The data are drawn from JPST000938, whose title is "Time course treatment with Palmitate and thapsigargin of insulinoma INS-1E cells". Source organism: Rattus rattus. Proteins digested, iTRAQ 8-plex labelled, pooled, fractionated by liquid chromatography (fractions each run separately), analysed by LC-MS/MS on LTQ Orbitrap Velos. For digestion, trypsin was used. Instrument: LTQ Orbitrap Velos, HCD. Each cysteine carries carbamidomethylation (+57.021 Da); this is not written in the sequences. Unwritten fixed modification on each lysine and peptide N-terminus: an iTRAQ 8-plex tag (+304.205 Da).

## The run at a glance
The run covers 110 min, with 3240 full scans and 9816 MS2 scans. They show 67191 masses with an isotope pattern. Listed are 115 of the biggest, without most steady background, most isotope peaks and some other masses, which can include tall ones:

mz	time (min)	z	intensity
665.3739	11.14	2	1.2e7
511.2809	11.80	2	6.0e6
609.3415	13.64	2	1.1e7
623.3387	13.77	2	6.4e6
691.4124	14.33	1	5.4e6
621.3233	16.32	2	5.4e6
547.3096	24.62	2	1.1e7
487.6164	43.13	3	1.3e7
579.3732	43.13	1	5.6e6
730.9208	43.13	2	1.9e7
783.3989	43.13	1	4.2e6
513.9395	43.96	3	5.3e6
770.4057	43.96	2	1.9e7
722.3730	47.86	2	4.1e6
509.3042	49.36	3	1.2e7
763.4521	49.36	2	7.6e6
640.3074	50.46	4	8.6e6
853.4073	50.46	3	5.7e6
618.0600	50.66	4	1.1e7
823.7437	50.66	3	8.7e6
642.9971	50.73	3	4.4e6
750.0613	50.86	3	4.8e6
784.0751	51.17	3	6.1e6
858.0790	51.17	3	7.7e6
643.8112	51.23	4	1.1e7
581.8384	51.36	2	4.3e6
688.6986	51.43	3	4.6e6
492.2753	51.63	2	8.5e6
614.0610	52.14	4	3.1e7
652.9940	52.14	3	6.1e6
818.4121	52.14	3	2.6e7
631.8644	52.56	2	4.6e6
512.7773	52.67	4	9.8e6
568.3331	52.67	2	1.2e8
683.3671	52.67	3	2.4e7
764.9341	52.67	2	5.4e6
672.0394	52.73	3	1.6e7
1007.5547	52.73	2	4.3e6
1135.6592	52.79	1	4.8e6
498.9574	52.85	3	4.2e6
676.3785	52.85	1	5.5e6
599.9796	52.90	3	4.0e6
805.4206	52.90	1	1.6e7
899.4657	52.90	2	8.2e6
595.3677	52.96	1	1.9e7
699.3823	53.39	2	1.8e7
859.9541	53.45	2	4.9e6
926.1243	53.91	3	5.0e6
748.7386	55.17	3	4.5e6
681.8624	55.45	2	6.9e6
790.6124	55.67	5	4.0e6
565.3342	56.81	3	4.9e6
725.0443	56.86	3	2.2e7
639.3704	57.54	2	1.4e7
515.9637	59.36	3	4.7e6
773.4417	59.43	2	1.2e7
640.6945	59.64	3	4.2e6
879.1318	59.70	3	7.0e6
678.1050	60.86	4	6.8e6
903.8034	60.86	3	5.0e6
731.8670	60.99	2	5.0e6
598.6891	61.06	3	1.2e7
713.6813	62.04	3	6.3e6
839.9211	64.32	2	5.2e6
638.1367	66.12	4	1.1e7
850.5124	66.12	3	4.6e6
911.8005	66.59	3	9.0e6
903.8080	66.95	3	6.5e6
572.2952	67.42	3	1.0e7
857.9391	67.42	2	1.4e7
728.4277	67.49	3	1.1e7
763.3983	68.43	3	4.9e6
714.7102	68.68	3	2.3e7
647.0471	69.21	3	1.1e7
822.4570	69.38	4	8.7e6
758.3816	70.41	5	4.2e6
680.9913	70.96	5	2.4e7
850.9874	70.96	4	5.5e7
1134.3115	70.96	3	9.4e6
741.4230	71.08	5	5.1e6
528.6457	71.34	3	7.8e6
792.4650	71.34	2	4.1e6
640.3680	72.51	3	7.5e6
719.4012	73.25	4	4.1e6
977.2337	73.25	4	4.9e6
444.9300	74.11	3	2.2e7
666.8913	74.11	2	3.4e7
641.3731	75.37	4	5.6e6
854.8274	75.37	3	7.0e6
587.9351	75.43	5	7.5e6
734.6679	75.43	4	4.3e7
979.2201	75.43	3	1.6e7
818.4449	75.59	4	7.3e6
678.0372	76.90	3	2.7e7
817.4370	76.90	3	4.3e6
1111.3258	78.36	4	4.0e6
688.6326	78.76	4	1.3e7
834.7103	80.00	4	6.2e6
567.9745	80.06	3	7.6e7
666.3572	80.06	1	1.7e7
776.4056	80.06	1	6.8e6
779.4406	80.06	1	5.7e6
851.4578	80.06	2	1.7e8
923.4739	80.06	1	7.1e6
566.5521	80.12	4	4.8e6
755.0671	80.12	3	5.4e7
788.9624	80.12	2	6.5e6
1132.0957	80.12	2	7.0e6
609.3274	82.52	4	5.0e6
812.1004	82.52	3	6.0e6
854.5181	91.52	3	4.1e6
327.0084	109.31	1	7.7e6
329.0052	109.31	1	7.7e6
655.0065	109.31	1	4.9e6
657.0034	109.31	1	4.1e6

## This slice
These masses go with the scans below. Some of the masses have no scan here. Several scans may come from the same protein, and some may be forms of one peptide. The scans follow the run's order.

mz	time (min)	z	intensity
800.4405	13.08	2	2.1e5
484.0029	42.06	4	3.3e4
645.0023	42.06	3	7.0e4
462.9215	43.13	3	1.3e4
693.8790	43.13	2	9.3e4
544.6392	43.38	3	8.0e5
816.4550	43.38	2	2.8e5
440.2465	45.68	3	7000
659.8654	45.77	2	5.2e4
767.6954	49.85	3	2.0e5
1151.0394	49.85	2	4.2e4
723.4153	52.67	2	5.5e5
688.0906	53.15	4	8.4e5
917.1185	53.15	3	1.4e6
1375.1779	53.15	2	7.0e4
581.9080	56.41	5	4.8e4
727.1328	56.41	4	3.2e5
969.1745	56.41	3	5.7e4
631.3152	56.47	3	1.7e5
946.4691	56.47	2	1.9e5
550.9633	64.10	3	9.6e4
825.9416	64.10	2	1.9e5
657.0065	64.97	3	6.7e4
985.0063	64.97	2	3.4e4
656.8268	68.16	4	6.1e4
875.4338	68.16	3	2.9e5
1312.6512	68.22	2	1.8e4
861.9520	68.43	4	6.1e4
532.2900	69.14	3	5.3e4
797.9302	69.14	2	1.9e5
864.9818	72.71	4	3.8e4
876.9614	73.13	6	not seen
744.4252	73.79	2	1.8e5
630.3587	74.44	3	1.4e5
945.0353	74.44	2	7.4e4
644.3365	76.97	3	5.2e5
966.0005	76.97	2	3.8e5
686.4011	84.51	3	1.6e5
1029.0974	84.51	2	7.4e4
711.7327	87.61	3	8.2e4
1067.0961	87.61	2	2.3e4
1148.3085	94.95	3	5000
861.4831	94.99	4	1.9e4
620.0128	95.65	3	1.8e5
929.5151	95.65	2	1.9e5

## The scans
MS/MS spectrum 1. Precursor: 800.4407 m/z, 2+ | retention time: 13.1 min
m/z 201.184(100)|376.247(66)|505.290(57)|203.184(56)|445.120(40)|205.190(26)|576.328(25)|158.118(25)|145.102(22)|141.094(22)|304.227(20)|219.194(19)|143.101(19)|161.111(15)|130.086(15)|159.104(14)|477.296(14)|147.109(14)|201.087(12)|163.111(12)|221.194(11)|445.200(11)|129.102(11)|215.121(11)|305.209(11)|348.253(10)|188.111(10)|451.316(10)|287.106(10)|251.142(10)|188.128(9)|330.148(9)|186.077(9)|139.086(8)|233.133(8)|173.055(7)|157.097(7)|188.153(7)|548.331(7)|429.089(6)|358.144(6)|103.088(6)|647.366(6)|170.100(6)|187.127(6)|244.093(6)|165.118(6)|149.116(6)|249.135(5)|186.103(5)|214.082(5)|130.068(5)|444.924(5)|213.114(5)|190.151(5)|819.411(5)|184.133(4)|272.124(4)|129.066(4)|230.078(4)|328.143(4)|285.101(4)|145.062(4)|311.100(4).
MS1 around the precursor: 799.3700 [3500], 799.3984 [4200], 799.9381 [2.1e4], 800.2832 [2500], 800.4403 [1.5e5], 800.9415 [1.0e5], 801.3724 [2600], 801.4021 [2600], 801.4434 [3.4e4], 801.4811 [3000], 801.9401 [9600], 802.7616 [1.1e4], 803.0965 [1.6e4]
Explained peaks:
y1	451.316
b1	376.247
b2	505.290
b3	576.328
b4	647.366
b6	819.411
a1	348.253
a2	477.296
a3	548.331
int(GDG)	230.078
int(AGD)	244.093
int(EAA)	272.124
tag ion	305.209
Sequence: AEAAGDGSSVK
Est. probability: 99%

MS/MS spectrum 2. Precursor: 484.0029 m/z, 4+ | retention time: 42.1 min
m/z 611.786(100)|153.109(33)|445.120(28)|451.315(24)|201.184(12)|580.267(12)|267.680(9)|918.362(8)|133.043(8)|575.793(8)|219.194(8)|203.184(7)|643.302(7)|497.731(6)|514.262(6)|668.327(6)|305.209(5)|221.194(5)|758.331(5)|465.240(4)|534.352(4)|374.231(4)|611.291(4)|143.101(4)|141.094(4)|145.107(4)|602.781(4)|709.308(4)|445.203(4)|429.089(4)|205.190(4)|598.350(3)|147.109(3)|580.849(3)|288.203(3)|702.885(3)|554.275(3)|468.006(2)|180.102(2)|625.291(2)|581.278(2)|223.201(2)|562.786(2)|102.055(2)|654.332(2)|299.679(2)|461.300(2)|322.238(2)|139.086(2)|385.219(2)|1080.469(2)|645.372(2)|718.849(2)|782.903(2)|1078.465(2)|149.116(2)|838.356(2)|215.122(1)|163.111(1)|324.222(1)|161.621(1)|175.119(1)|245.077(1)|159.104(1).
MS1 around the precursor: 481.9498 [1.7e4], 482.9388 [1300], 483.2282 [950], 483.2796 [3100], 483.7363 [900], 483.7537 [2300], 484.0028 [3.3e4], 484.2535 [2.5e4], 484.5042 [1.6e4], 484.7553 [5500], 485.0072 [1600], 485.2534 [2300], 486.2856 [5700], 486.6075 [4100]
Explained peaks:
y1	451.315
y2	598.350
y2 2+	299.679
b1	465.240
b2	580.267
b3	709.308
b4	838.356
b5 2+	497.731
b6 2+	554.275
b7 2+	611.786
b8 2+	668.327
y2-CH4SO	534.352
y2-CH4SO 2+	267.680
b7-H2O 2+	602.781
precursor-CH4SO 4+	468.006
int(DE)	245.077
int(RLD)	385.219
int(ERLD)	514.262
Imm-E	102.055
Imm-C(cam)	133.043
tag ion	305.209
b2 iso1	581.278
Sequence: CDEERLDIM(+15.99)K
Est. probability: 99%

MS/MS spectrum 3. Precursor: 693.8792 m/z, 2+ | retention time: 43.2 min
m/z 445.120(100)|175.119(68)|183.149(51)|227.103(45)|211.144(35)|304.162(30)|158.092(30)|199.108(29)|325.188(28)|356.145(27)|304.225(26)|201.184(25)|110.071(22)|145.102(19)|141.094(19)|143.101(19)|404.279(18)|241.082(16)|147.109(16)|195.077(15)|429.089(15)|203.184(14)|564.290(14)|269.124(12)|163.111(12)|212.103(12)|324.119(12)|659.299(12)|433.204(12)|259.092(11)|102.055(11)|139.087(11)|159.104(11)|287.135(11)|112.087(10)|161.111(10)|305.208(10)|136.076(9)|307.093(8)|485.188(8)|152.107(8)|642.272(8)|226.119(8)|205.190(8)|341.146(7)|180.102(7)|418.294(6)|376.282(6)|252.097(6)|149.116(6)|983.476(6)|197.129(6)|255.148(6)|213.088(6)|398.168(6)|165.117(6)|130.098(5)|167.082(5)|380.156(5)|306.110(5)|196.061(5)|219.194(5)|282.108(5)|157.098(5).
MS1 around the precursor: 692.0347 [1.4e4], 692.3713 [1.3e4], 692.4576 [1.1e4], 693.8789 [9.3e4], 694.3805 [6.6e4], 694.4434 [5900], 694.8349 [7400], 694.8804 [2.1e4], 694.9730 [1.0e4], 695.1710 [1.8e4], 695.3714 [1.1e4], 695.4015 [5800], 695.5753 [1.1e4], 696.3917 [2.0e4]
Explained peaks:
y1	175.119
y2	304.162
y3	433.204
y5	659.299
y8	983.476
b1	404.279
y1-NH3	158.092
y2-NH3	287.135
y5-NH3	642.272
a1	376.282
Imm-E	102.055
Imm-R-NH3	112.087
tag ion	305.208
Sequence: VPLNPEEER
Est. probability: 90%

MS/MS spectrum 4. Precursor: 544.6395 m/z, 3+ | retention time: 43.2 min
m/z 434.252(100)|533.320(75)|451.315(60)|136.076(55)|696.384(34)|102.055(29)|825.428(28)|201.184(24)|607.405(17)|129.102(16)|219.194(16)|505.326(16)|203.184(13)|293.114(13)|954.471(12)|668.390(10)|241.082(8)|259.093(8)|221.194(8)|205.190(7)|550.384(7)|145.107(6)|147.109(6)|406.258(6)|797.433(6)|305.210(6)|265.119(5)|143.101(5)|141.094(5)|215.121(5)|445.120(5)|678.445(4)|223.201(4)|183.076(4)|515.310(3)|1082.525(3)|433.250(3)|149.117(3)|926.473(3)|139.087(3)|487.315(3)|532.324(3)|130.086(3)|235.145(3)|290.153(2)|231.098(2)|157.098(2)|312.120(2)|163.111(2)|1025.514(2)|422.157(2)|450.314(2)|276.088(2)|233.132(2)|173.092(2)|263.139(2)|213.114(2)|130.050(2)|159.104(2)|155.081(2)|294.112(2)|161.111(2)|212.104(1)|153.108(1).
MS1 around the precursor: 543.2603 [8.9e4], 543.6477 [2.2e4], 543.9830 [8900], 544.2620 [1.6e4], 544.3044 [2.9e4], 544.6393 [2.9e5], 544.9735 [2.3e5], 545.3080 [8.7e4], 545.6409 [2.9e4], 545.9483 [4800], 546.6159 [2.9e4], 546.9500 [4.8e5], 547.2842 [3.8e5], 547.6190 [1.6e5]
Explained peaks:
y1	451.315
y2	550.384
y3	607.405
y4	678.445
b1	434.252
b2	533.320
b3	696.384
b4	825.428
b5	954.471
b6	1025.514
b7	1082.525
b2-H2O	515.310
a1	406.258
a2	505.326
a3	668.390
a4	797.433
a5	926.473
int(GV-CO)	129.102
int(GV)	157.098
int(EE-CO)	231.098
int(VY-CO)	235.145
int(EE-H2O)	241.082
int(EE)	259.093
int(VY)	263.139
int(YE-CO)	265.119
int(YE)	293.114
int(YEE)	422.157
Imm-E	102.055
Imm-Y	136.076
tag ion	305.210
int(YE) iso1	294.112
Sequence: EVYEEAGVK
Est. probability: 99%

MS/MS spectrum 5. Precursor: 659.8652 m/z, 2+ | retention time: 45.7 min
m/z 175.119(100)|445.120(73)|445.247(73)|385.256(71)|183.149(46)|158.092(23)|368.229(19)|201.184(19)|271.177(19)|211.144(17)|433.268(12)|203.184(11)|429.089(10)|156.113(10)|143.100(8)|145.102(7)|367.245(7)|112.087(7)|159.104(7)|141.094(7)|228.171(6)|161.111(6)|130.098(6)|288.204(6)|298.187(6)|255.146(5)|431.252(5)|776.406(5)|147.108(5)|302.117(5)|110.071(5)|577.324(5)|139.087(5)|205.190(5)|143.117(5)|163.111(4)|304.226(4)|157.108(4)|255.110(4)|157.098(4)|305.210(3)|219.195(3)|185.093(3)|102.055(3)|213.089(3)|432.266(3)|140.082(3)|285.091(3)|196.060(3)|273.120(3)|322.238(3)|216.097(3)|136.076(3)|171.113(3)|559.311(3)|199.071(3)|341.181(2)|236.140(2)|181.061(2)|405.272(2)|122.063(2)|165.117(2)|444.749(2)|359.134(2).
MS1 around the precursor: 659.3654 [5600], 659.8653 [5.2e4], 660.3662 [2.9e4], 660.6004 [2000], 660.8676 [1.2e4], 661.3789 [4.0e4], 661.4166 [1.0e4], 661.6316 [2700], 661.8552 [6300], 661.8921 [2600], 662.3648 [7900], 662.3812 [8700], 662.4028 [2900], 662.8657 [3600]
Explained peaks:
y1	175.119
y2	288.204
y3	385.256
b1	433.268
b3	577.324
y1-H2O	157.108
y1-NH3	158.092
y2-NH3	271.177
y3-H2O	367.245
y3-NH3	368.229
b3-H2O	559.311
a1	405.272
Imm-E	102.055
Imm-R-NH3	112.087
tag ion	305.210
Sequence: QSGLEDPLR
Est. probability: 99%

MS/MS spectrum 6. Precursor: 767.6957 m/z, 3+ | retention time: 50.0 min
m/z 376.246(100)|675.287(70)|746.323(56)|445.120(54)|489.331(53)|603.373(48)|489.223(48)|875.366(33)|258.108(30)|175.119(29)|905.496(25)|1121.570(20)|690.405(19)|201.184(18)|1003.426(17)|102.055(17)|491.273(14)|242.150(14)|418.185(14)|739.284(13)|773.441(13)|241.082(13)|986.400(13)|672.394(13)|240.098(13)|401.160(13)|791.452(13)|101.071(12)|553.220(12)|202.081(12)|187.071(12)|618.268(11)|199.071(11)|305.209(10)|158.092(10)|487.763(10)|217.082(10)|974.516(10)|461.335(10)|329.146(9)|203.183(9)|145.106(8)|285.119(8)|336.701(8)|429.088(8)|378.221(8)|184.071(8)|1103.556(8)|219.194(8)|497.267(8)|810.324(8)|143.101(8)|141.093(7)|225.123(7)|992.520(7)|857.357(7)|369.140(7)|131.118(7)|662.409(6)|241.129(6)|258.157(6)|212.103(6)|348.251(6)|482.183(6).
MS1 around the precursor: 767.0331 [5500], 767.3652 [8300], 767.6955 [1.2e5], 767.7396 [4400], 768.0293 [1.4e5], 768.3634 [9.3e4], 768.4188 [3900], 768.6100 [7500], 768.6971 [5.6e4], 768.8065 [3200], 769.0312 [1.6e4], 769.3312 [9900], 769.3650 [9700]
Explained peaks:
y1	175.119
y3	482.183
y4	553.220
y6	739.284
y7	810.324
b1	376.246
b2	489.331
b3	603.373
b4	690.405
b5	791.452
b6	905.496
b7	992.520
b8	1121.570
y1-NH3	158.092
y2-CH4SO	258.157
y3-CH4SO	418.185
y4-CH4SO	489.223
y5-CH4SO	618.268
y6-CH4SO	675.287
y7-CH4SO	746.323
y8-CH4SO	875.366
y9-CH4SO	1003.426
b4-H2O	672.394
b5-H2O	773.441
b7-H2O	974.516
b8-H2O	1103.556
a1	348.251
a2	461.335
a4	662.409
int(EAG-H2O)	240.098
int(EAG)	258.108
int(QEA)	329.146
Imm-Q	101.071
Imm-E	102.055
tag ion	305.209
Sequence: ALNSTNSELQEAGEACM(+15.99)R
Est. probability: 99%

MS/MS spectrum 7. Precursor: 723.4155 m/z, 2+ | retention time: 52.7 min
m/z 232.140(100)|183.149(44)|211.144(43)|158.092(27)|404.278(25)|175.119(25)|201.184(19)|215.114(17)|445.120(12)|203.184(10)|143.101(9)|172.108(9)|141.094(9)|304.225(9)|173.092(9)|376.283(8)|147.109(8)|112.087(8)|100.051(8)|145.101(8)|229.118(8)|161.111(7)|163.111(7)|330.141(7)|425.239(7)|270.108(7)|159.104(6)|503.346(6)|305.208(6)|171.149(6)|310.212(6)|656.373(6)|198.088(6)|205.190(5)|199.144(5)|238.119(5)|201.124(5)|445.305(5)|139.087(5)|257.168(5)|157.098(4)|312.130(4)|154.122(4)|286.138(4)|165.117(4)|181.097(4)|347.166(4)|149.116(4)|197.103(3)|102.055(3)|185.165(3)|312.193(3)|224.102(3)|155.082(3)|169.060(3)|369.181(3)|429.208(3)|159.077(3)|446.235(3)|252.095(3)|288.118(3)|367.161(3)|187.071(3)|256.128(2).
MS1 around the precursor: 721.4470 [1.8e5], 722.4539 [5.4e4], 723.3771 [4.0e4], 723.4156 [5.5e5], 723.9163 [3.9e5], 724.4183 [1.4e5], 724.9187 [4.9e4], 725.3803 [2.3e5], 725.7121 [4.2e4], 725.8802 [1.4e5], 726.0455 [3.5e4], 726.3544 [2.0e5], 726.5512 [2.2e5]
Explained peaks:
y1	175.119
y2	232.140
y3	347.166
y4	446.235
y6	656.373
b1	404.278
b2	503.346
y1-NH3	158.092
y2-NH3	215.114
y3-NH3	330.141
y4-NH3	429.208
a1	376.283
int(GTP-H2O)	238.119
int(GTP)	256.128
int(EGT-H2O)	270.108
int(VEG)	286.138
int(EGT)	288.118
int(PLV)	310.212
int(TPL)	312.193
int(PLVD)	425.239
Imm-E	102.055
Imm-R-NH3	112.087
tag ion	305.208
Sequence: VVEGTPLVDGR
Est. probability: 99%

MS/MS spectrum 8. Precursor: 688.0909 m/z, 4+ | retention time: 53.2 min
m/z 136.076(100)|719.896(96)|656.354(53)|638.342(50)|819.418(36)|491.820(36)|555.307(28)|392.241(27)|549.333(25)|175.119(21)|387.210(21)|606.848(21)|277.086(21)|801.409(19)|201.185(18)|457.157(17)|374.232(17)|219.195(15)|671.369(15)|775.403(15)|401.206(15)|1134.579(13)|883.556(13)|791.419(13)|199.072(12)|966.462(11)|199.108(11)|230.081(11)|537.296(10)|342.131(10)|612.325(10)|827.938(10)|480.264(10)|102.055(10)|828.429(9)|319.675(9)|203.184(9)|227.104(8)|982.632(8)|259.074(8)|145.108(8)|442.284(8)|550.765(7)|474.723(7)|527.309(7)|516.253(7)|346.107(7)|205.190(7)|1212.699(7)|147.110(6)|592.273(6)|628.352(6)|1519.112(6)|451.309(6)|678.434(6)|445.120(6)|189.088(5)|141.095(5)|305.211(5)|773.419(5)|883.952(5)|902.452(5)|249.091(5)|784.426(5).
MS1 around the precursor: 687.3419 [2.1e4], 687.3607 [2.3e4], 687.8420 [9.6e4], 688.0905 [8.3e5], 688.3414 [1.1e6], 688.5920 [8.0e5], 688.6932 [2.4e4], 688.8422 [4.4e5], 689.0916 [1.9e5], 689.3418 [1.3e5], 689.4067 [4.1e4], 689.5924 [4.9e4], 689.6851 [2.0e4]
Explained peaks:
y1	175.119
y4	883.556
y4 2+	442.284
y5	982.632
y5 2+	491.820
y6 2+	549.333
y7	1212.699
y7 2+	606.848
y8 2+	671.369
y9 2+	719.896
y9 3+	480.264
y10 2+	784.426
y11 2+	827.938
b1	392.241
b2	555.307
b3	656.354
b4	819.418
b5	966.462
y10-H2O 2+	775.403
y12-NH3 2+	883.952
b2-H2O	537.296
b3-H2O	638.342
b4-H2O	801.409
b5-CH4SO	902.452
a2	527.309
a3	628.352
a4	791.419
int(EP-CO)	199.108
int(EP)	227.104
int(M(+15.99)E-CO)	249.091
int(M(+15.99)E-H2O)	259.074
int(M(+15.99)E)	277.086
int(PED)	342.131
int(PEDD)	457.157
Imm-E	102.055
Imm-Y	136.076
tag ion	305.211
y11 2+ iso1	828.429
Sequence: SYTYM(+15.99)ESEPEDDVYLKR
Est. probability: 99%

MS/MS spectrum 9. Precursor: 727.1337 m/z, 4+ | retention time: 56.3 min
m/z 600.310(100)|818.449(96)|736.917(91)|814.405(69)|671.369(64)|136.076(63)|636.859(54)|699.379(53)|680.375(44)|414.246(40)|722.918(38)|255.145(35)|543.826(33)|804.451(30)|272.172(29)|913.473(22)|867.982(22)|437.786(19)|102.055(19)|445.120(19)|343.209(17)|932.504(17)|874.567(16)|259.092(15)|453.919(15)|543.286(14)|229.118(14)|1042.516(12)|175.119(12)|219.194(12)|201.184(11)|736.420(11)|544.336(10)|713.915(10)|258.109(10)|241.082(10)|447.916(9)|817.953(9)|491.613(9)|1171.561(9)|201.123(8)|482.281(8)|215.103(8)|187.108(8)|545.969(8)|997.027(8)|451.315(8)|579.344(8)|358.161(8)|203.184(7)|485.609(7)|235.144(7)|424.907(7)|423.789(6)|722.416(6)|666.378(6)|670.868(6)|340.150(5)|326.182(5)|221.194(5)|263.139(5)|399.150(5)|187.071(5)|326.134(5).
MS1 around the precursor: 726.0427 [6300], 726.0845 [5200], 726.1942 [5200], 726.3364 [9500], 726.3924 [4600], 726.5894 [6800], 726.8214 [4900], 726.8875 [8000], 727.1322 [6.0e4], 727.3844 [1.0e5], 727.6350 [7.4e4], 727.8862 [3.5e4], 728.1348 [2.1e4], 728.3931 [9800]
Explained peaks:
y1	175.119
y2	272.172
y3	343.209
y4	414.246
y5	543.286
y6	600.310
y7	699.379
y8	814.405
y9	913.473
y10	1042.516
y11	1171.561
b2	874.567
b2 2+	437.786
b4 2+	543.826
b5 2+	579.344
b6 2+	636.859
b6 3+	424.907
b7 2+	680.375
b7 3+	453.919
b8 2+	736.917
b8 3+	491.613
b9 2+	818.449
b9 3+	545.969
b10 2+	867.982
b11 2+	932.504
b12 2+	997.027
y2-NH3	255.145
y3-NH3	326.182
y5-H2O 2+	263.139
b7-H2O 2+	671.369
int(DA)	187.071
int(VD-CO)	187.108
int(SL)	201.123
int(VD)	215.103
int(VE)	229.118
int(EE-H2O)	241.082
int(GEA)	258.109
int(EE)	259.092
int(VEE-H2O)	340.150
int(VEE)	358.161
int(PDAD)	399.150
Imm-E	102.055
Imm-Y	136.076
b4 2+ iso1	544.336
Sequence: KHPDADSLYVEEVDVGEAAPR
Est. probability: 99%

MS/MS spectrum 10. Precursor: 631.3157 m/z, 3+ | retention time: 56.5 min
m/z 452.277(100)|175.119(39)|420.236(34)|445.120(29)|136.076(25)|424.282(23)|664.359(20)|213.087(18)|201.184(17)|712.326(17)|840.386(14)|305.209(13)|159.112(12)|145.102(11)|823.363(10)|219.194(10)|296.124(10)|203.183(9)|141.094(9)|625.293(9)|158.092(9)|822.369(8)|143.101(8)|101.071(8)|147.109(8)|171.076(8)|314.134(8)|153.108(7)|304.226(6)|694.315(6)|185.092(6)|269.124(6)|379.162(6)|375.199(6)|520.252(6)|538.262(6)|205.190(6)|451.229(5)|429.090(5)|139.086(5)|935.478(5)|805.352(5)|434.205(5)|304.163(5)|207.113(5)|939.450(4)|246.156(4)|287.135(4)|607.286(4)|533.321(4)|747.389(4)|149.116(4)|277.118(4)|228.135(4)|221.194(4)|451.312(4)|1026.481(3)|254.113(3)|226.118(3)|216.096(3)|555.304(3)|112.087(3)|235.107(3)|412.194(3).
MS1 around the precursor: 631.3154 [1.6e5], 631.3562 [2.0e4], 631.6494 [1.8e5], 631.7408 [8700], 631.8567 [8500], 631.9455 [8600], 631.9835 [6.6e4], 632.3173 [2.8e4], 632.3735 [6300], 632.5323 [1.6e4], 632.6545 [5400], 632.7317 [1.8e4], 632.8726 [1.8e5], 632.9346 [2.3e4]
Explained peaks:
y1	175.119
y2	304.163
y3	451.229
y3 2+	226.118
y4	538.262
y5	625.293
y6	712.326
y7	840.386
y8	939.450
y9	1026.481
b1	452.277
b3	664.359
y1-NH3	158.092
y2-NH3	287.135
y3-NH3	434.205
y4-H2O	520.252
y5-H2O	607.286
y6-H2O	694.315
y7-H2O	822.369
y7-NH3	823.363
b4-H2O	747.389
b6-H2O	935.478
a1	424.282
int(PD-CO)	185.092
int(SF-CO)	207.113
int(PD)	213.087
int(QS)	216.096
int(VQ)	228.135
int(SF)	235.107
int(FE)	277.118
int(PDT-H2O)	296.124
int(PDT)	314.134
Imm-Q	101.071
Imm-R-NH3	112.087
tag ion	305.209
Sequence: FPDTTSVQSSSFER
Est. probability: 99%

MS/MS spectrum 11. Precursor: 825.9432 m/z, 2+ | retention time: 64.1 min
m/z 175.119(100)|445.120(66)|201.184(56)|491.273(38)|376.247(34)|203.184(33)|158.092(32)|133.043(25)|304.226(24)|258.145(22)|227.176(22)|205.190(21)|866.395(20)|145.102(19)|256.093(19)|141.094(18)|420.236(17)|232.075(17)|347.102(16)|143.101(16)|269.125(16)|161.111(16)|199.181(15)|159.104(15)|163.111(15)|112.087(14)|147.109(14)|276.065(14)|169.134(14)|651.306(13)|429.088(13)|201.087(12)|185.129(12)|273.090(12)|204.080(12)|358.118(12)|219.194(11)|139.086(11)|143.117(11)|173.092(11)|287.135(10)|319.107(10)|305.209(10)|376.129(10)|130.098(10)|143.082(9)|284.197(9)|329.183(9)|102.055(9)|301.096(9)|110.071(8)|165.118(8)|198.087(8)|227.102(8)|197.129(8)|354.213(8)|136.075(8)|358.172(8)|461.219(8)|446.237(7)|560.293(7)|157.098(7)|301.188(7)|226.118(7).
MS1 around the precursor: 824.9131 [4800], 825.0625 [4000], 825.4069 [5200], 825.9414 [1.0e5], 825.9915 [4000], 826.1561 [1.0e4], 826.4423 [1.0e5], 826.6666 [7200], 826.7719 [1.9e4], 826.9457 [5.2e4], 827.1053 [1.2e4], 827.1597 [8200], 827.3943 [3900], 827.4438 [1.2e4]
Explained peaks:
y1	175.119
y4	446.237
b1	376.247
b2	491.273
b3	651.306
b6	866.395
y1-NH3	158.092
y2-NH3	287.135
y3-NH3	358.172
int(SGI)	258.145
int(GIL)	284.197
int(CAS-H2O)	301.096
int(CAS)	319.107
int(ASGI)	329.183
int(DCA)	347.102
int(CASG)	376.129
Imm-E	102.055
Imm-R-NH3	112.087
Imm-C(cam)	133.043
tag ion	305.209
Sequence: ADCASGILLAAER
Est. probability: 99%

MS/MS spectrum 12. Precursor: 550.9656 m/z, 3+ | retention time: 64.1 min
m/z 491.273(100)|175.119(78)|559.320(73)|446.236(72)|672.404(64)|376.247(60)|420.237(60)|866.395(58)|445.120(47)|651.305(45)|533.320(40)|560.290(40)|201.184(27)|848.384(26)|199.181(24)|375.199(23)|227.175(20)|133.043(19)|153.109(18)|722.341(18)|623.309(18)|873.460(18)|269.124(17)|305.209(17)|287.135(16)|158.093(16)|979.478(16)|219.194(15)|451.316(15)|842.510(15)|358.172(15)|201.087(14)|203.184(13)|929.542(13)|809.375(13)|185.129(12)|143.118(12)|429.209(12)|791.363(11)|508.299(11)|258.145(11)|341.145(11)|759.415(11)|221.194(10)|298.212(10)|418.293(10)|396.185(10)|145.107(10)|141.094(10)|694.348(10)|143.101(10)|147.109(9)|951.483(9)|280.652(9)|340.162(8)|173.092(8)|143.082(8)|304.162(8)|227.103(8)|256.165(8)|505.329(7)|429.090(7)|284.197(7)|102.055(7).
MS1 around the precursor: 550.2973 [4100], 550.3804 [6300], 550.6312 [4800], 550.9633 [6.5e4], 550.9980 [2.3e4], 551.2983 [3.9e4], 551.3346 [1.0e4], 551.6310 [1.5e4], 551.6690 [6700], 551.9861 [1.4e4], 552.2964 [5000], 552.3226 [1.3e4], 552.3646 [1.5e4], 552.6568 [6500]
The same neutral mass as scan 11, at another charge and at about the same time. The peaks in common include scan 11's b1, b2, b3, b6, y1 and y4.
Explained peaks:
y1	175.119
y2	304.162
y3	375.199
y4	446.236
y5	559.320
y6	672.404
y8	842.510
y9	929.542
b1	376.247
b2	491.273
b3	651.305
b4	722.341
b5	809.375
b6	866.395
b7	979.478
y1-NH3	158.093
y2-NH3	287.135
y3-NH3	358.172
y4-NH3	429.209
b5-H2O	791.363
b6-H2O	848.384
a3	623.309
a4	694.348
a7	951.483
int(AA)	143.082
int(AE-CO)	173.092
int(LA)	185.129
int(IL-CO)	199.181
int(AE)	201.087
int(IL)	227.175
int(LAA)	256.165
int(SGI)	258.145
int(GIL)	284.197
int(LLA)	298.212
Imm-E	102.055
Imm-C(cam)	133.043
tag ion	305.209
Sequence: ADCASGILLAAER
Est. probability: 99%

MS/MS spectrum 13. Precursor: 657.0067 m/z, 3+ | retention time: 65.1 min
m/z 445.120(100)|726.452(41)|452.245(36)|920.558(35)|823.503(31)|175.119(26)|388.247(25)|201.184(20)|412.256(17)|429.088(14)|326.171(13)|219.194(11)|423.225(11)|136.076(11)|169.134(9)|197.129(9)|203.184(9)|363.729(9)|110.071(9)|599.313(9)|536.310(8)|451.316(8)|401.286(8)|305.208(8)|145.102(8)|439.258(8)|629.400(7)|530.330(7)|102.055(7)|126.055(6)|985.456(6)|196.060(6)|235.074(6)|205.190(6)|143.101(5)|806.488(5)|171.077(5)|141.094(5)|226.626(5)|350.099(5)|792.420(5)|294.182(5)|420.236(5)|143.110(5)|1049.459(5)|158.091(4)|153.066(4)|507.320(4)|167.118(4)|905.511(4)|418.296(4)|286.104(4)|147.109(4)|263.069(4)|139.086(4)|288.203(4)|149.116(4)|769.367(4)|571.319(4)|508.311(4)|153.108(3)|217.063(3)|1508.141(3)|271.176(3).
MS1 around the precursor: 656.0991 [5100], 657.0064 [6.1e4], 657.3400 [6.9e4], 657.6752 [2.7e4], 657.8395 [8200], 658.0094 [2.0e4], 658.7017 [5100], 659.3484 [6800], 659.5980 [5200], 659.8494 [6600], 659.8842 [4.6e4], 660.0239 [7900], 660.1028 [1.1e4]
Explained peaks:
y1	175.119
y2	288.203
y3	401.286
y4	530.330
y5	629.400
y6	726.452
y6 2+	363.729
y7	823.503
y7 2+	412.256
y8	920.558
b1	452.245
b2	599.313
b6	1049.459
y1-NH3	158.091
y2-NH3	271.176
b6-CH4SO	985.456
a2	571.319
int(PPV)	294.182
int(PVE)	326.171
int(SM(+15.99)D)	350.099
int(PPVE)	423.225
int(PVEL)	439.258
int(PPVEL)	536.310
Imm-E	102.055
tag ion	305.208
Sequence: M(+15.99)FTSM(+15.99)DPPPVELIR
Est. probability: 99%

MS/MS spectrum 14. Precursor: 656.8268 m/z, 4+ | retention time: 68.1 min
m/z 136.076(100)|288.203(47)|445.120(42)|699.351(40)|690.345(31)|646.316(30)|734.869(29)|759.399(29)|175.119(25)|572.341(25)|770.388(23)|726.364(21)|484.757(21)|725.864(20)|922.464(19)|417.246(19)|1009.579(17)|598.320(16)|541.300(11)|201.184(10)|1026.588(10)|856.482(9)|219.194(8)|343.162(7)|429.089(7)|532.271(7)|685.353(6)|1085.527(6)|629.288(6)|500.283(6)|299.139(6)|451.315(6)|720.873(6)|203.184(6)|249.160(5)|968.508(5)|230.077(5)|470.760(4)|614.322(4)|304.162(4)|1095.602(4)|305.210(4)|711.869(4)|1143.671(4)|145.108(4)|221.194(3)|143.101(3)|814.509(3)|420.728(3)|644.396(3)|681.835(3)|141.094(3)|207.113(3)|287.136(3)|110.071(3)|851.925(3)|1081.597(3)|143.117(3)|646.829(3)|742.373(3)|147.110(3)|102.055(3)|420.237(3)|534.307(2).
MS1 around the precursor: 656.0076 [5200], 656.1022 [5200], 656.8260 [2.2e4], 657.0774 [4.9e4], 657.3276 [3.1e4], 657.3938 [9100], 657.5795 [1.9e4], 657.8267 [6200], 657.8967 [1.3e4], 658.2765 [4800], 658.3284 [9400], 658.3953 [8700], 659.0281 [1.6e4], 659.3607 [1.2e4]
Explained peaks:
y1	175.119
y2	304.162
y3	417.246
y4	532.271
y5	646.316
y6	759.399
y7	922.464
y8	1085.527
b4 2+	420.728
b5	968.508
b5 2+	484.757
b6	1081.597
b6 2+	541.300
b7 2+	598.320
b9 2+	699.351
b10 2+	734.869
b11 2+	770.388
b12 2+	851.925
y2-NH3	287.136
y5-NH3	629.288
y6-NH3	742.373
b8-H2O 2+	646.829
b9-H2O 2+	690.345
b10-H2O 2+	725.864
b10-NH3 2+	726.364
int(ND)	230.077
int(LND)	343.162
Imm-E	102.055
Imm-Y	136.076
tag ion	305.210
Sequence: SREYQLNDSAAYYLNDLER
Est. probability: 99%

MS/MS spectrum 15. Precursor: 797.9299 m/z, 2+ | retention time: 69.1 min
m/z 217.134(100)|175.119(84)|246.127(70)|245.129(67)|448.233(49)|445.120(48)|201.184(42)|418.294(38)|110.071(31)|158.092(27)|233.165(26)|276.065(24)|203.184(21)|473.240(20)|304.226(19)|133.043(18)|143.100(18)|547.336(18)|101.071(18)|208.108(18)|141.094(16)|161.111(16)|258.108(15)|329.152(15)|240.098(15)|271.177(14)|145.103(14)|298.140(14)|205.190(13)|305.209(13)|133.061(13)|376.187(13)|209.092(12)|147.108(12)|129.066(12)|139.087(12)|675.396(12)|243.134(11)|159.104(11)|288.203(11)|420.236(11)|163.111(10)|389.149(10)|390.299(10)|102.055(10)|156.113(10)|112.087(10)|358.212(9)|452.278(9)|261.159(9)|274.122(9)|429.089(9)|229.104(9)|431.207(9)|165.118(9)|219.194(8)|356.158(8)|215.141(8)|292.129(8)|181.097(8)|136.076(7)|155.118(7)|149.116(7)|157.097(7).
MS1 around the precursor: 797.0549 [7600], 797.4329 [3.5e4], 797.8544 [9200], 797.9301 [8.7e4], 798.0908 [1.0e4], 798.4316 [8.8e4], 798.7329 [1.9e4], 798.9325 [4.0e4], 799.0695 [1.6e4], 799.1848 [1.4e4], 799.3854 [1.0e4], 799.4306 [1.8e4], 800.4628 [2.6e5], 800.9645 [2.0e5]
Explained peaks:
y1	175.119
y2	288.203
y3	448.233
b1	418.294
b2	547.336
b3	675.396
y1-NH3	158.092
y2-NH3	271.177
y3-NH3	431.207
a1	390.299
int(PFI)	358.212
int(FID)	376.187
int(IDC)	389.149
int(PFID)	473.240
Imm-Q	101.071
Imm-E	102.055
Imm-R-NH3	112.087
Imm-C(cam)	133.043
tag ion	305.209
Sequence: LEQPFIDCIR
Est. probability: 99%

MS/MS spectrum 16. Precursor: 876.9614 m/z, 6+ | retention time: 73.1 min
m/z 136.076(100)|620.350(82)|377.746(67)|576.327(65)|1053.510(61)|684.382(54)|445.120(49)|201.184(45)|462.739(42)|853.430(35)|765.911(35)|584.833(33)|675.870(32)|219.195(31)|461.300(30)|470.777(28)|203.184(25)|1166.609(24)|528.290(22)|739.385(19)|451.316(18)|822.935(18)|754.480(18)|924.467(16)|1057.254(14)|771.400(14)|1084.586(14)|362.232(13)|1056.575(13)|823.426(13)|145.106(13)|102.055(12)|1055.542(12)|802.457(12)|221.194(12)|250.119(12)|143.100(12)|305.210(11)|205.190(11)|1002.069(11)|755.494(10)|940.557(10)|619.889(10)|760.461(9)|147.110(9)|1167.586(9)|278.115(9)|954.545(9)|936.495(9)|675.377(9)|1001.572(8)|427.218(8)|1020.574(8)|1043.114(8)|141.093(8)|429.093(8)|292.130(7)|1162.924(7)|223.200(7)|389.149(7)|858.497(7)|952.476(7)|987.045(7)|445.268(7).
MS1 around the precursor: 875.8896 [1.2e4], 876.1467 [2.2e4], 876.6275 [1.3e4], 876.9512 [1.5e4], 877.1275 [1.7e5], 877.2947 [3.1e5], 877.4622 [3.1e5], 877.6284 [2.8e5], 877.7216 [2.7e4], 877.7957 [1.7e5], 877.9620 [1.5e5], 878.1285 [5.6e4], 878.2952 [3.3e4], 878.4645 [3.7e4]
Explained peaks: none made
Sequence: no reliable match

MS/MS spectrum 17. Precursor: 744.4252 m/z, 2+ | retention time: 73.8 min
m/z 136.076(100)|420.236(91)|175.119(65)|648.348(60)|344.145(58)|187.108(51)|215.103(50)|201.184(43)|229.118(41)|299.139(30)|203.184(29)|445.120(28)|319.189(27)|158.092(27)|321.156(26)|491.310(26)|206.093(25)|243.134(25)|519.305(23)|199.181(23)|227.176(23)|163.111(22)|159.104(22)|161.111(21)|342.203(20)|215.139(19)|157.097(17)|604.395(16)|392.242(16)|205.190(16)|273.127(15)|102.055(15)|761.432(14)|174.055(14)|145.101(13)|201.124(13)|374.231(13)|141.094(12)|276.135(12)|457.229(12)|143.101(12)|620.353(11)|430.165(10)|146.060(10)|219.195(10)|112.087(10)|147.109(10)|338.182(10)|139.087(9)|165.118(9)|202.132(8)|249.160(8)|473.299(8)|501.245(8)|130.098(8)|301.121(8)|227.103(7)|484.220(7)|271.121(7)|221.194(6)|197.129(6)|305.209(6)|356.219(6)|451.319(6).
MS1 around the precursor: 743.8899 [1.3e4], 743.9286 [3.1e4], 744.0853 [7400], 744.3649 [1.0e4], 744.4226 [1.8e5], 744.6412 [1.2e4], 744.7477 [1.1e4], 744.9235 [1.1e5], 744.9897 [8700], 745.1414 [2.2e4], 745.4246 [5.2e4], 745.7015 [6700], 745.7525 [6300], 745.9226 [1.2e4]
Explained peaks:
y1	175.119
y2	338.182
y3	501.245
b1	420.236
b2	519.305
b3	648.348
b4	761.432
y1-NH3	158.092
y2-NH3	321.156
y3-NH3	484.220
a1	392.242
a2	491.310
a3	620.353
int(VEL)	342.203
int(ELL)	356.219
Imm-E	102.055
Imm-R-NH3	112.087
Imm-Y	136.076
tag ion	305.209
Sequence: DVELLIYYR
Est. probability: 99%

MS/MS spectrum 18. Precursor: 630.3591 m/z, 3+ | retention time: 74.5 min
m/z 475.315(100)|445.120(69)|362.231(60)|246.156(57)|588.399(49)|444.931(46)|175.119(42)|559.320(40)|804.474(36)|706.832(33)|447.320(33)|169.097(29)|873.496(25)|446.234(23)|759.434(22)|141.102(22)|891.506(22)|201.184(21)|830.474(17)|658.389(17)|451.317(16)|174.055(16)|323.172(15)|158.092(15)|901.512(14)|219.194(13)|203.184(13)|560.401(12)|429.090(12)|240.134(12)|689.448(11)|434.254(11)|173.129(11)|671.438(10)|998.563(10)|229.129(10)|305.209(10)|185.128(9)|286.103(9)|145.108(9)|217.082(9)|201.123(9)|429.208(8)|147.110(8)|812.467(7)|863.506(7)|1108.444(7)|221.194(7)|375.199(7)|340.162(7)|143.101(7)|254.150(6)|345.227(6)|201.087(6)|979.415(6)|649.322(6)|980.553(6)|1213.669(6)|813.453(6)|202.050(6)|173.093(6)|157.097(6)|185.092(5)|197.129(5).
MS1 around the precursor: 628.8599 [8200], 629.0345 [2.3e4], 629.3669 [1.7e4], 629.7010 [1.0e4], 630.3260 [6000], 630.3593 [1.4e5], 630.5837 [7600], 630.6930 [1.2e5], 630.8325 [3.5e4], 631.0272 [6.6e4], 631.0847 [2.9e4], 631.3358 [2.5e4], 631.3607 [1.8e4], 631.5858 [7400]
Explained peaks:
y1	175.119
y2	246.156
y3	375.199
y4	446.234
y5	559.320
y6	658.389
y7	759.434
y8	830.474
y9	901.512
y10	998.563
b1	362.231
b2	475.315
b3	588.399
b4	689.448
b5	804.474
b6	891.506
y1-NH3	158.092
y2-NH3	229.129
y4-NH3	429.208
y8-H2O	812.467
y8-NH3	813.453
y10-H2O	980.553
b4-H2O	671.438
b6-H2O	873.496
b10-H2O	1213.669
a2	447.320
a3	560.401
a6	863.506
int(PA-CO)	141.102
int(SP-CO)	157.097
int(PA)	169.097
int(AT)	173.093
int(TV-CO)	173.129
int(SP)	185.092
int(LA)	185.128
int(AE)	201.087
int(TV)	201.123
int(TD)	217.082
int(PAA)	240.134
tag ion	305.209
Sequence: GLLTDSPAATVLAEAR
Est. probability: 99%

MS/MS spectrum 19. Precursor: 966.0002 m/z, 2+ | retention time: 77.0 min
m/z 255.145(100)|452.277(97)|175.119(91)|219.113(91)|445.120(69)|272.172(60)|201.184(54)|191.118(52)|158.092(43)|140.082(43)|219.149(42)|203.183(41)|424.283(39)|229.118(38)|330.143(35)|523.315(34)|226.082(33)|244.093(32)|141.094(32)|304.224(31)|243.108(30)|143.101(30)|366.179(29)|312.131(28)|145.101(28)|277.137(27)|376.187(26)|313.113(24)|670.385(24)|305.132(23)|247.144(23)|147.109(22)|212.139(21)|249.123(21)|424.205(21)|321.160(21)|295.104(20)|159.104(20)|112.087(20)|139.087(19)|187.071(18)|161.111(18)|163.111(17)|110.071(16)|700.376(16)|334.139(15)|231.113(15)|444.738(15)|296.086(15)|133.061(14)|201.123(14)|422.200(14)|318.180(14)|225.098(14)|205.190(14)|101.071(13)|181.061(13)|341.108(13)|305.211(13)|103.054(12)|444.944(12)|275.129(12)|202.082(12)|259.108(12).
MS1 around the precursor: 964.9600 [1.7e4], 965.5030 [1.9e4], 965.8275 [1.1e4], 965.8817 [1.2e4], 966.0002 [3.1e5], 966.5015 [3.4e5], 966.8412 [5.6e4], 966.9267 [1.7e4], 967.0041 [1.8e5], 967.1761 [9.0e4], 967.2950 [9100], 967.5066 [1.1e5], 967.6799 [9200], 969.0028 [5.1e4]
Explained peaks:
y1	175.119
y2	272.172
y6	700.376
b1	452.277
b2	523.315
b3	670.385
y1-NH3	158.092
y2-NH3	255.145
a1	424.283
int(QNS-H2O)	312.131
int(AFV)	318.180
int(QNS)	330.143
int(FAD)	334.139
int(FVE)	376.187
Imm-Q	101.071
Imm-R-NH3	112.087
tag ion	305.211
Sequence: FAFVEFADQNSVPR
Est. probability: 90%

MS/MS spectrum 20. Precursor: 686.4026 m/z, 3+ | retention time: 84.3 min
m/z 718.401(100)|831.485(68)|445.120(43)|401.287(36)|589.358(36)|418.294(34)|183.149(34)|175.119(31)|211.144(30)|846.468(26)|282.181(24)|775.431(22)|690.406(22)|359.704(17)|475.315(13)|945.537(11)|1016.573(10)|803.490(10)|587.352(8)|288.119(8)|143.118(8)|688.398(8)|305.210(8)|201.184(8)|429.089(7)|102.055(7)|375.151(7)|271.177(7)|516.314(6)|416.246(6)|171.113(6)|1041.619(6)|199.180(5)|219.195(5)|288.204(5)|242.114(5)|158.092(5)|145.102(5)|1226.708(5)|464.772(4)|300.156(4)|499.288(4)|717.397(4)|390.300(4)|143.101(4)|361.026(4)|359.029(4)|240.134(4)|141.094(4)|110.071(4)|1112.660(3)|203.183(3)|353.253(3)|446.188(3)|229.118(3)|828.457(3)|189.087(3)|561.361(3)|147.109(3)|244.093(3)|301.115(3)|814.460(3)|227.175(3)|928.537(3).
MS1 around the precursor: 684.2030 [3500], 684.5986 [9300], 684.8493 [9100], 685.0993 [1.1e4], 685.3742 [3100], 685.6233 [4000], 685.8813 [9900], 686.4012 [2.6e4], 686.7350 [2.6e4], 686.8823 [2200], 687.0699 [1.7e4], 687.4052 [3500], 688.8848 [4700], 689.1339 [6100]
Explained peaks:
y1	175.119
y2	288.204
y3	401.287
y4	516.314
y5	587.352
y6	688.398
y7	775.431
y8	846.468
y9	945.537
y10	1016.573
y12	1226.708
b1	418.294
b2	475.315
b3	589.358
b4	718.401
b5	831.485
b6	928.537
b7	1041.619
b8	1112.660
y1-NH3	158.092
y2-NH3	271.177
y4-NH3	499.288
y8-H2O	828.457
b5-NH3	814.460
a1	390.300
a3	561.361
a4	690.406
a5	803.490
int(AV-CO)	143.118
int(AV)	171.113
int(LP-CO)	183.149
int(ST)	189.087
int(LI-CO)	199.180
int(LP)	211.144
int(LI)	227.175
int(DL)	229.118
int(NE)	244.093
int(PLA)	282.181
int(TAD)	288.119
int(ADL)	300.156
int(GNE)	301.115
int(STAD)	375.151
Imm-E	102.055
tag ion	305.210
Sequence: LGNELPLAVASTADLIR
Est. probability: 99%

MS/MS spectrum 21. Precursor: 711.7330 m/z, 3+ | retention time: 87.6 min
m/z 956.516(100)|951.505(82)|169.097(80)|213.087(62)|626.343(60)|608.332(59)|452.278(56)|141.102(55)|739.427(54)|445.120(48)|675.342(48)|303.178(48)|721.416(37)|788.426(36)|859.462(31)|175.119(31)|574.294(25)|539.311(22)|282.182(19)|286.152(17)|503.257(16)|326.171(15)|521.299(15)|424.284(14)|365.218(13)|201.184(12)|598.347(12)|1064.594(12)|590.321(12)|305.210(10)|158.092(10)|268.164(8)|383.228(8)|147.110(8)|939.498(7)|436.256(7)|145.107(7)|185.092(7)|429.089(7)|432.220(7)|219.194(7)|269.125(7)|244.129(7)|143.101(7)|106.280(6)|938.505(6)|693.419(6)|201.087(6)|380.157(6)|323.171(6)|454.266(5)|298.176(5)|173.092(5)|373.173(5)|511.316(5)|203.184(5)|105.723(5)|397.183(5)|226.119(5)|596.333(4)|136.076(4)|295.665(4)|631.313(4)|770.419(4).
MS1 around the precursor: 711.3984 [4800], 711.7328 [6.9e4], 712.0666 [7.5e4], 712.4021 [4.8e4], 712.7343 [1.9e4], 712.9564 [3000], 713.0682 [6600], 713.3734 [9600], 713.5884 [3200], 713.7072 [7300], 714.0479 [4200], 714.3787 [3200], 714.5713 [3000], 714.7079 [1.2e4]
Explained peaks:
y1	175.119
y2	303.178
y3	432.220
y4	503.257
y5	574.294
y6	675.342
y7	788.426
y8	859.462
y9	956.516
b1	452.278
b2	539.311
b3	626.343
b4	739.427
b6	951.505
b7	1064.594
y1-NH3	158.092
y2-NH3	286.152
y7-H2O	770.419
y9-H2O	938.505
y9-NH3	939.498
b2-H2O	521.299
b3-H2O	608.332
b4-H2O	721.416
a1	424.284
a2	511.316
a3	598.347
int(PA-CO)	141.102
int(PA)	169.097
int(TA)	173.092
int(PD-CO)	185.092
int(AE)	201.087
int(PD)	213.087
int(TAA-H2O)	226.119
int(TAA)	244.129
int(IPA)	282.182
int(SLP)	298.176
int(LPD)	326.171
int(TAAE)	373.173
int(PALT)	383.228
int(PALTA)	454.266
tag ion	305.210
Sequence: FSSLPDLIPALTAAEQR
Est. probability: 99%

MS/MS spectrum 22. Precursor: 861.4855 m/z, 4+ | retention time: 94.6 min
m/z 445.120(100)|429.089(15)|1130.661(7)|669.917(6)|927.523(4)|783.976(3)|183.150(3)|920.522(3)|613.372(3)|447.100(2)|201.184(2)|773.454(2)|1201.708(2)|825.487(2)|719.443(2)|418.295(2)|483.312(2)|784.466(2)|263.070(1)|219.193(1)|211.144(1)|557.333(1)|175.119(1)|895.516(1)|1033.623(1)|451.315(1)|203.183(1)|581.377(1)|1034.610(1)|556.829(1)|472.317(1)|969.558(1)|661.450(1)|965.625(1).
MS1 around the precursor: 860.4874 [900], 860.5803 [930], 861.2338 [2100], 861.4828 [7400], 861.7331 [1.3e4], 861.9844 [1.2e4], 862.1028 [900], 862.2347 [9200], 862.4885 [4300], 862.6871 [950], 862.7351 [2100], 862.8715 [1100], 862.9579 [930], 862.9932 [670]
Explained peaks:
y1	175.119
y4	472.317
y7	773.454
y8	920.522
y9	1033.623
y10	1130.661
y11	1201.708
b1	418.295
b3	965.625
b3 2+	483.312
b4 2+	556.829
b5 2+	613.372
b6 2+	669.917
b7 2+	719.443
b8 2+	783.976
b11 2+	927.523
y10-NH3 2+	557.333
b9-H2O 2+	825.487
b8 2+ iso1	784.466
y9 iso1	1034.610
Sequence: LKDM(+15.99)LIVETADM(+15.99)LQAPLFTAEALLR
Est. probability: 99%

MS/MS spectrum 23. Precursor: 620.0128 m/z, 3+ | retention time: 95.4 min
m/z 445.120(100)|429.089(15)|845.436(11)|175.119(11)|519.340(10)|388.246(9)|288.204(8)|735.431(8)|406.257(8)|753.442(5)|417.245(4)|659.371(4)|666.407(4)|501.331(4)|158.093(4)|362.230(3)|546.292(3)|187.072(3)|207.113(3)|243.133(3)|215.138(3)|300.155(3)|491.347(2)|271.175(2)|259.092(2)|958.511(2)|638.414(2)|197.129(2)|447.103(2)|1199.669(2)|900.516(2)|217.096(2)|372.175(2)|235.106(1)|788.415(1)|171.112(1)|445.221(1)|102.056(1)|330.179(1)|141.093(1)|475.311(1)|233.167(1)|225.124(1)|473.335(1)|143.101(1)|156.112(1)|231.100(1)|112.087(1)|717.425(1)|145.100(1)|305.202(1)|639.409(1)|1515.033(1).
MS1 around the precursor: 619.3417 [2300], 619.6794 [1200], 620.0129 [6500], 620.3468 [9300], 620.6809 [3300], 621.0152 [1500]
Explained peaks:
y1	175.119
y2	288.204
y3	417.245
y4	546.292
y5	659.371
y6	788.415
y7	845.436
y8	958.511
b1	406.257
b2	519.340
b3	666.407
b4	753.442
b5	900.516
b8	1199.669
y1-NH3	158.093
y2-NH3	271.175
b2-H2O	501.331
b4-H2O	735.431
a2	491.347
a3	638.414
int(LGE)	300.155
int(EIE)	372.175
Imm-E	102.056
Imm-R-NH3	112.087
a3 iso1	639.409
Sequence: TLFSFLGEIEELR
Est. probability: 99%

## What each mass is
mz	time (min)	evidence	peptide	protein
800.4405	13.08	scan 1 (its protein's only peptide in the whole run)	AEAAGDGSSVK	Atad2 (rests on one peptide)
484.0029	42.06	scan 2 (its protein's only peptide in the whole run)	CDEERLDIM(+15.99)K	Birc6 (rests on one peptide)
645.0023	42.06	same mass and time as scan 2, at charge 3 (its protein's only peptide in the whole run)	CDEERLDIM(+15.99)K	Birc6 (rests on one peptide)
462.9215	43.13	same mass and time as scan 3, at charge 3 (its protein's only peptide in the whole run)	VPLNPEEER	Rbm34 (rests on one peptide)
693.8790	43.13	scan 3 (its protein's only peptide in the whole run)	VPLNPEEER	Rbm34 (rests on one peptide)
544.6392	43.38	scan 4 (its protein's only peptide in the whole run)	EVYEEAGVK	Nudt4 (rests on one peptide)
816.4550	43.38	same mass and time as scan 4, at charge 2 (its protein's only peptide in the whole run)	EVYEEAGVK	Nudt4 (rests on one peptide)
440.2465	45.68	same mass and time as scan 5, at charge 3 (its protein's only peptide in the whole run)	QSGLEDPLR	Ercc8 (rests on one peptide)
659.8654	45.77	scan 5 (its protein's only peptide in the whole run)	QSGLEDPLR	Ercc8 (rests on one peptide)
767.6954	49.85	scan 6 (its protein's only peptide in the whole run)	ALNSTNSELQEAGEACM(+15.99)R	Trrap (rests on one peptide)
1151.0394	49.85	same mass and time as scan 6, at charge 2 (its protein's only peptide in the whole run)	ALNSTNSELQEAGEACM(+15.99)R	Trrap (rests on one peptide)
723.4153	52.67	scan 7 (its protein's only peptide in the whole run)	VVEGTPLVDGR	Lbr (rests on one peptide)
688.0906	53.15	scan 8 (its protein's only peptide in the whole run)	SYTYM(+15.99)ESEPEDDVYLKR	Mrpl1 (rests on one peptide)
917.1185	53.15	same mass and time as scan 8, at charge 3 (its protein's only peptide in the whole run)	SYTYM(+15.99)ESEPEDDVYLKR	Mrpl1 (rests on one peptide)
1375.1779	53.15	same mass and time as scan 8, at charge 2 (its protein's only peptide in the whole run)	SYTYM(+15.99)ESEPEDDVYLKR	Mrpl1 (rests on one peptide)
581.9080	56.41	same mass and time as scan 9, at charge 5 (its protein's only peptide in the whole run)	KHPDADSLYVEEVDVGEAAPR	Aimp1 (rests on one peptide)
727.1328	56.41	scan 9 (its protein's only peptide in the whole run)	KHPDADSLYVEEVDVGEAAPR	Aimp1 (rests on one peptide)
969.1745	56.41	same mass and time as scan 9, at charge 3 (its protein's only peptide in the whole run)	KHPDADSLYVEEVDVGEAAPR	Aimp1 (rests on one peptide)
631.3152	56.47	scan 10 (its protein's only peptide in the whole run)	FPDTTSVQSSSFER	Sltm (rests on one peptide)
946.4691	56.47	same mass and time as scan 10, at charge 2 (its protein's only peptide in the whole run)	FPDTTSVQSSSFER	Sltm (rests on one peptide)
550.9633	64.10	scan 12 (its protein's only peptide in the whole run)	ADCASGILLAAER	Ap1g2 (rests on one peptide)
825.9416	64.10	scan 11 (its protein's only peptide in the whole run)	ADCASGILLAAER	Ap1g2 (rests on one peptide)
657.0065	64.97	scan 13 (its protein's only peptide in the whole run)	M(+15.99)FTSM(+15.99)DPPPVELIR	Nelfcd (rests on one peptide)
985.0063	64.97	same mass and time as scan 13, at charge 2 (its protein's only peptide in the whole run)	M(+15.99)FTSM(+15.99)DPPPVELIR	Nelfcd (rests on one peptide)
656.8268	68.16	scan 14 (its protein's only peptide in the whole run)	SREYQLNDSAAYYLNDLER	Gnai2 (rests on one peptide)
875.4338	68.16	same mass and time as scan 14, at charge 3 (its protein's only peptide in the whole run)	SREYQLNDSAAYYLNDLER	Gnai2 (rests on one peptide)
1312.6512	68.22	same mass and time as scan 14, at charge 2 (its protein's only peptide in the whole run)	SREYQLNDSAAYYLNDLER	Gnai2 (rests on one peptide)
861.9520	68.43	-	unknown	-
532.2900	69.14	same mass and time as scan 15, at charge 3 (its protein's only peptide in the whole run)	LEQPFIDCIR	Prepl (rests on one peptide)
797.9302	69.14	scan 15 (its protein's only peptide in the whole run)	LEQPFIDCIR	Prepl (rests on one peptide)
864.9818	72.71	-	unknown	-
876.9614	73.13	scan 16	unknown	-
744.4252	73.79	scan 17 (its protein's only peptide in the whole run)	DVELLIYYR	Vwa5a (rests on one peptide)
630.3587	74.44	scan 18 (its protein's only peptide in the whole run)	GLLTDSPAATVLAEAR	Phldb1 (rests on one peptide)
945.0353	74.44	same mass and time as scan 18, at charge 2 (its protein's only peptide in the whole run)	GLLTDSPAATVLAEAR	Phldb1 (rests on one peptide)
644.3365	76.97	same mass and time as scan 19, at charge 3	FAFVEFADQNSVPR	Srek1
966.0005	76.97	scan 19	FAFVEFADQNSVPR	Srek1
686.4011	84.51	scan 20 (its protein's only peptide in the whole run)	LGNELPLAVASTADLIR	Las1l (rests on one peptide)
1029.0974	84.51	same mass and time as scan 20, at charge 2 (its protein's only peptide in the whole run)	LGNELPLAVASTADLIR	Las1l (rests on one peptide)
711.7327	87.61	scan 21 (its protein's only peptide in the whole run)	FSSLPDLIPALTAAEQR	Ppp4r4 (rests on one peptide)
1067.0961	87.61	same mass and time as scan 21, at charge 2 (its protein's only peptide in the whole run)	FSSLPDLIPALTAAEQR	Ppp4r4 (rests on one peptide)
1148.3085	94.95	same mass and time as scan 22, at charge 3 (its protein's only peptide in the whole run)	LKDM(+15.99)LIVETADM(+15.99)LQAPLFTAEALLR	Ankib1 (rests on one peptide)
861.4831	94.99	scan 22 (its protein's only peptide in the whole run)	LKDM(+15.99)LIVETADM(+15.99)LQAPLFTAEALLR	Ankib1 (rests on one peptide)
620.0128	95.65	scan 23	TLFSFLGEIEELR	Srek1
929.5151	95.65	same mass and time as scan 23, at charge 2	TLFSFLGEIEELR	Srek1

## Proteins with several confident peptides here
- Scans 19 and 23: 2 peptides of Splicing regulatory glutamine/lysine-rich protein 1 (Srek1, A6I5E3, Rattus norvegicus). These scans cover residues 37-49 and 227-240 of its 610 residues.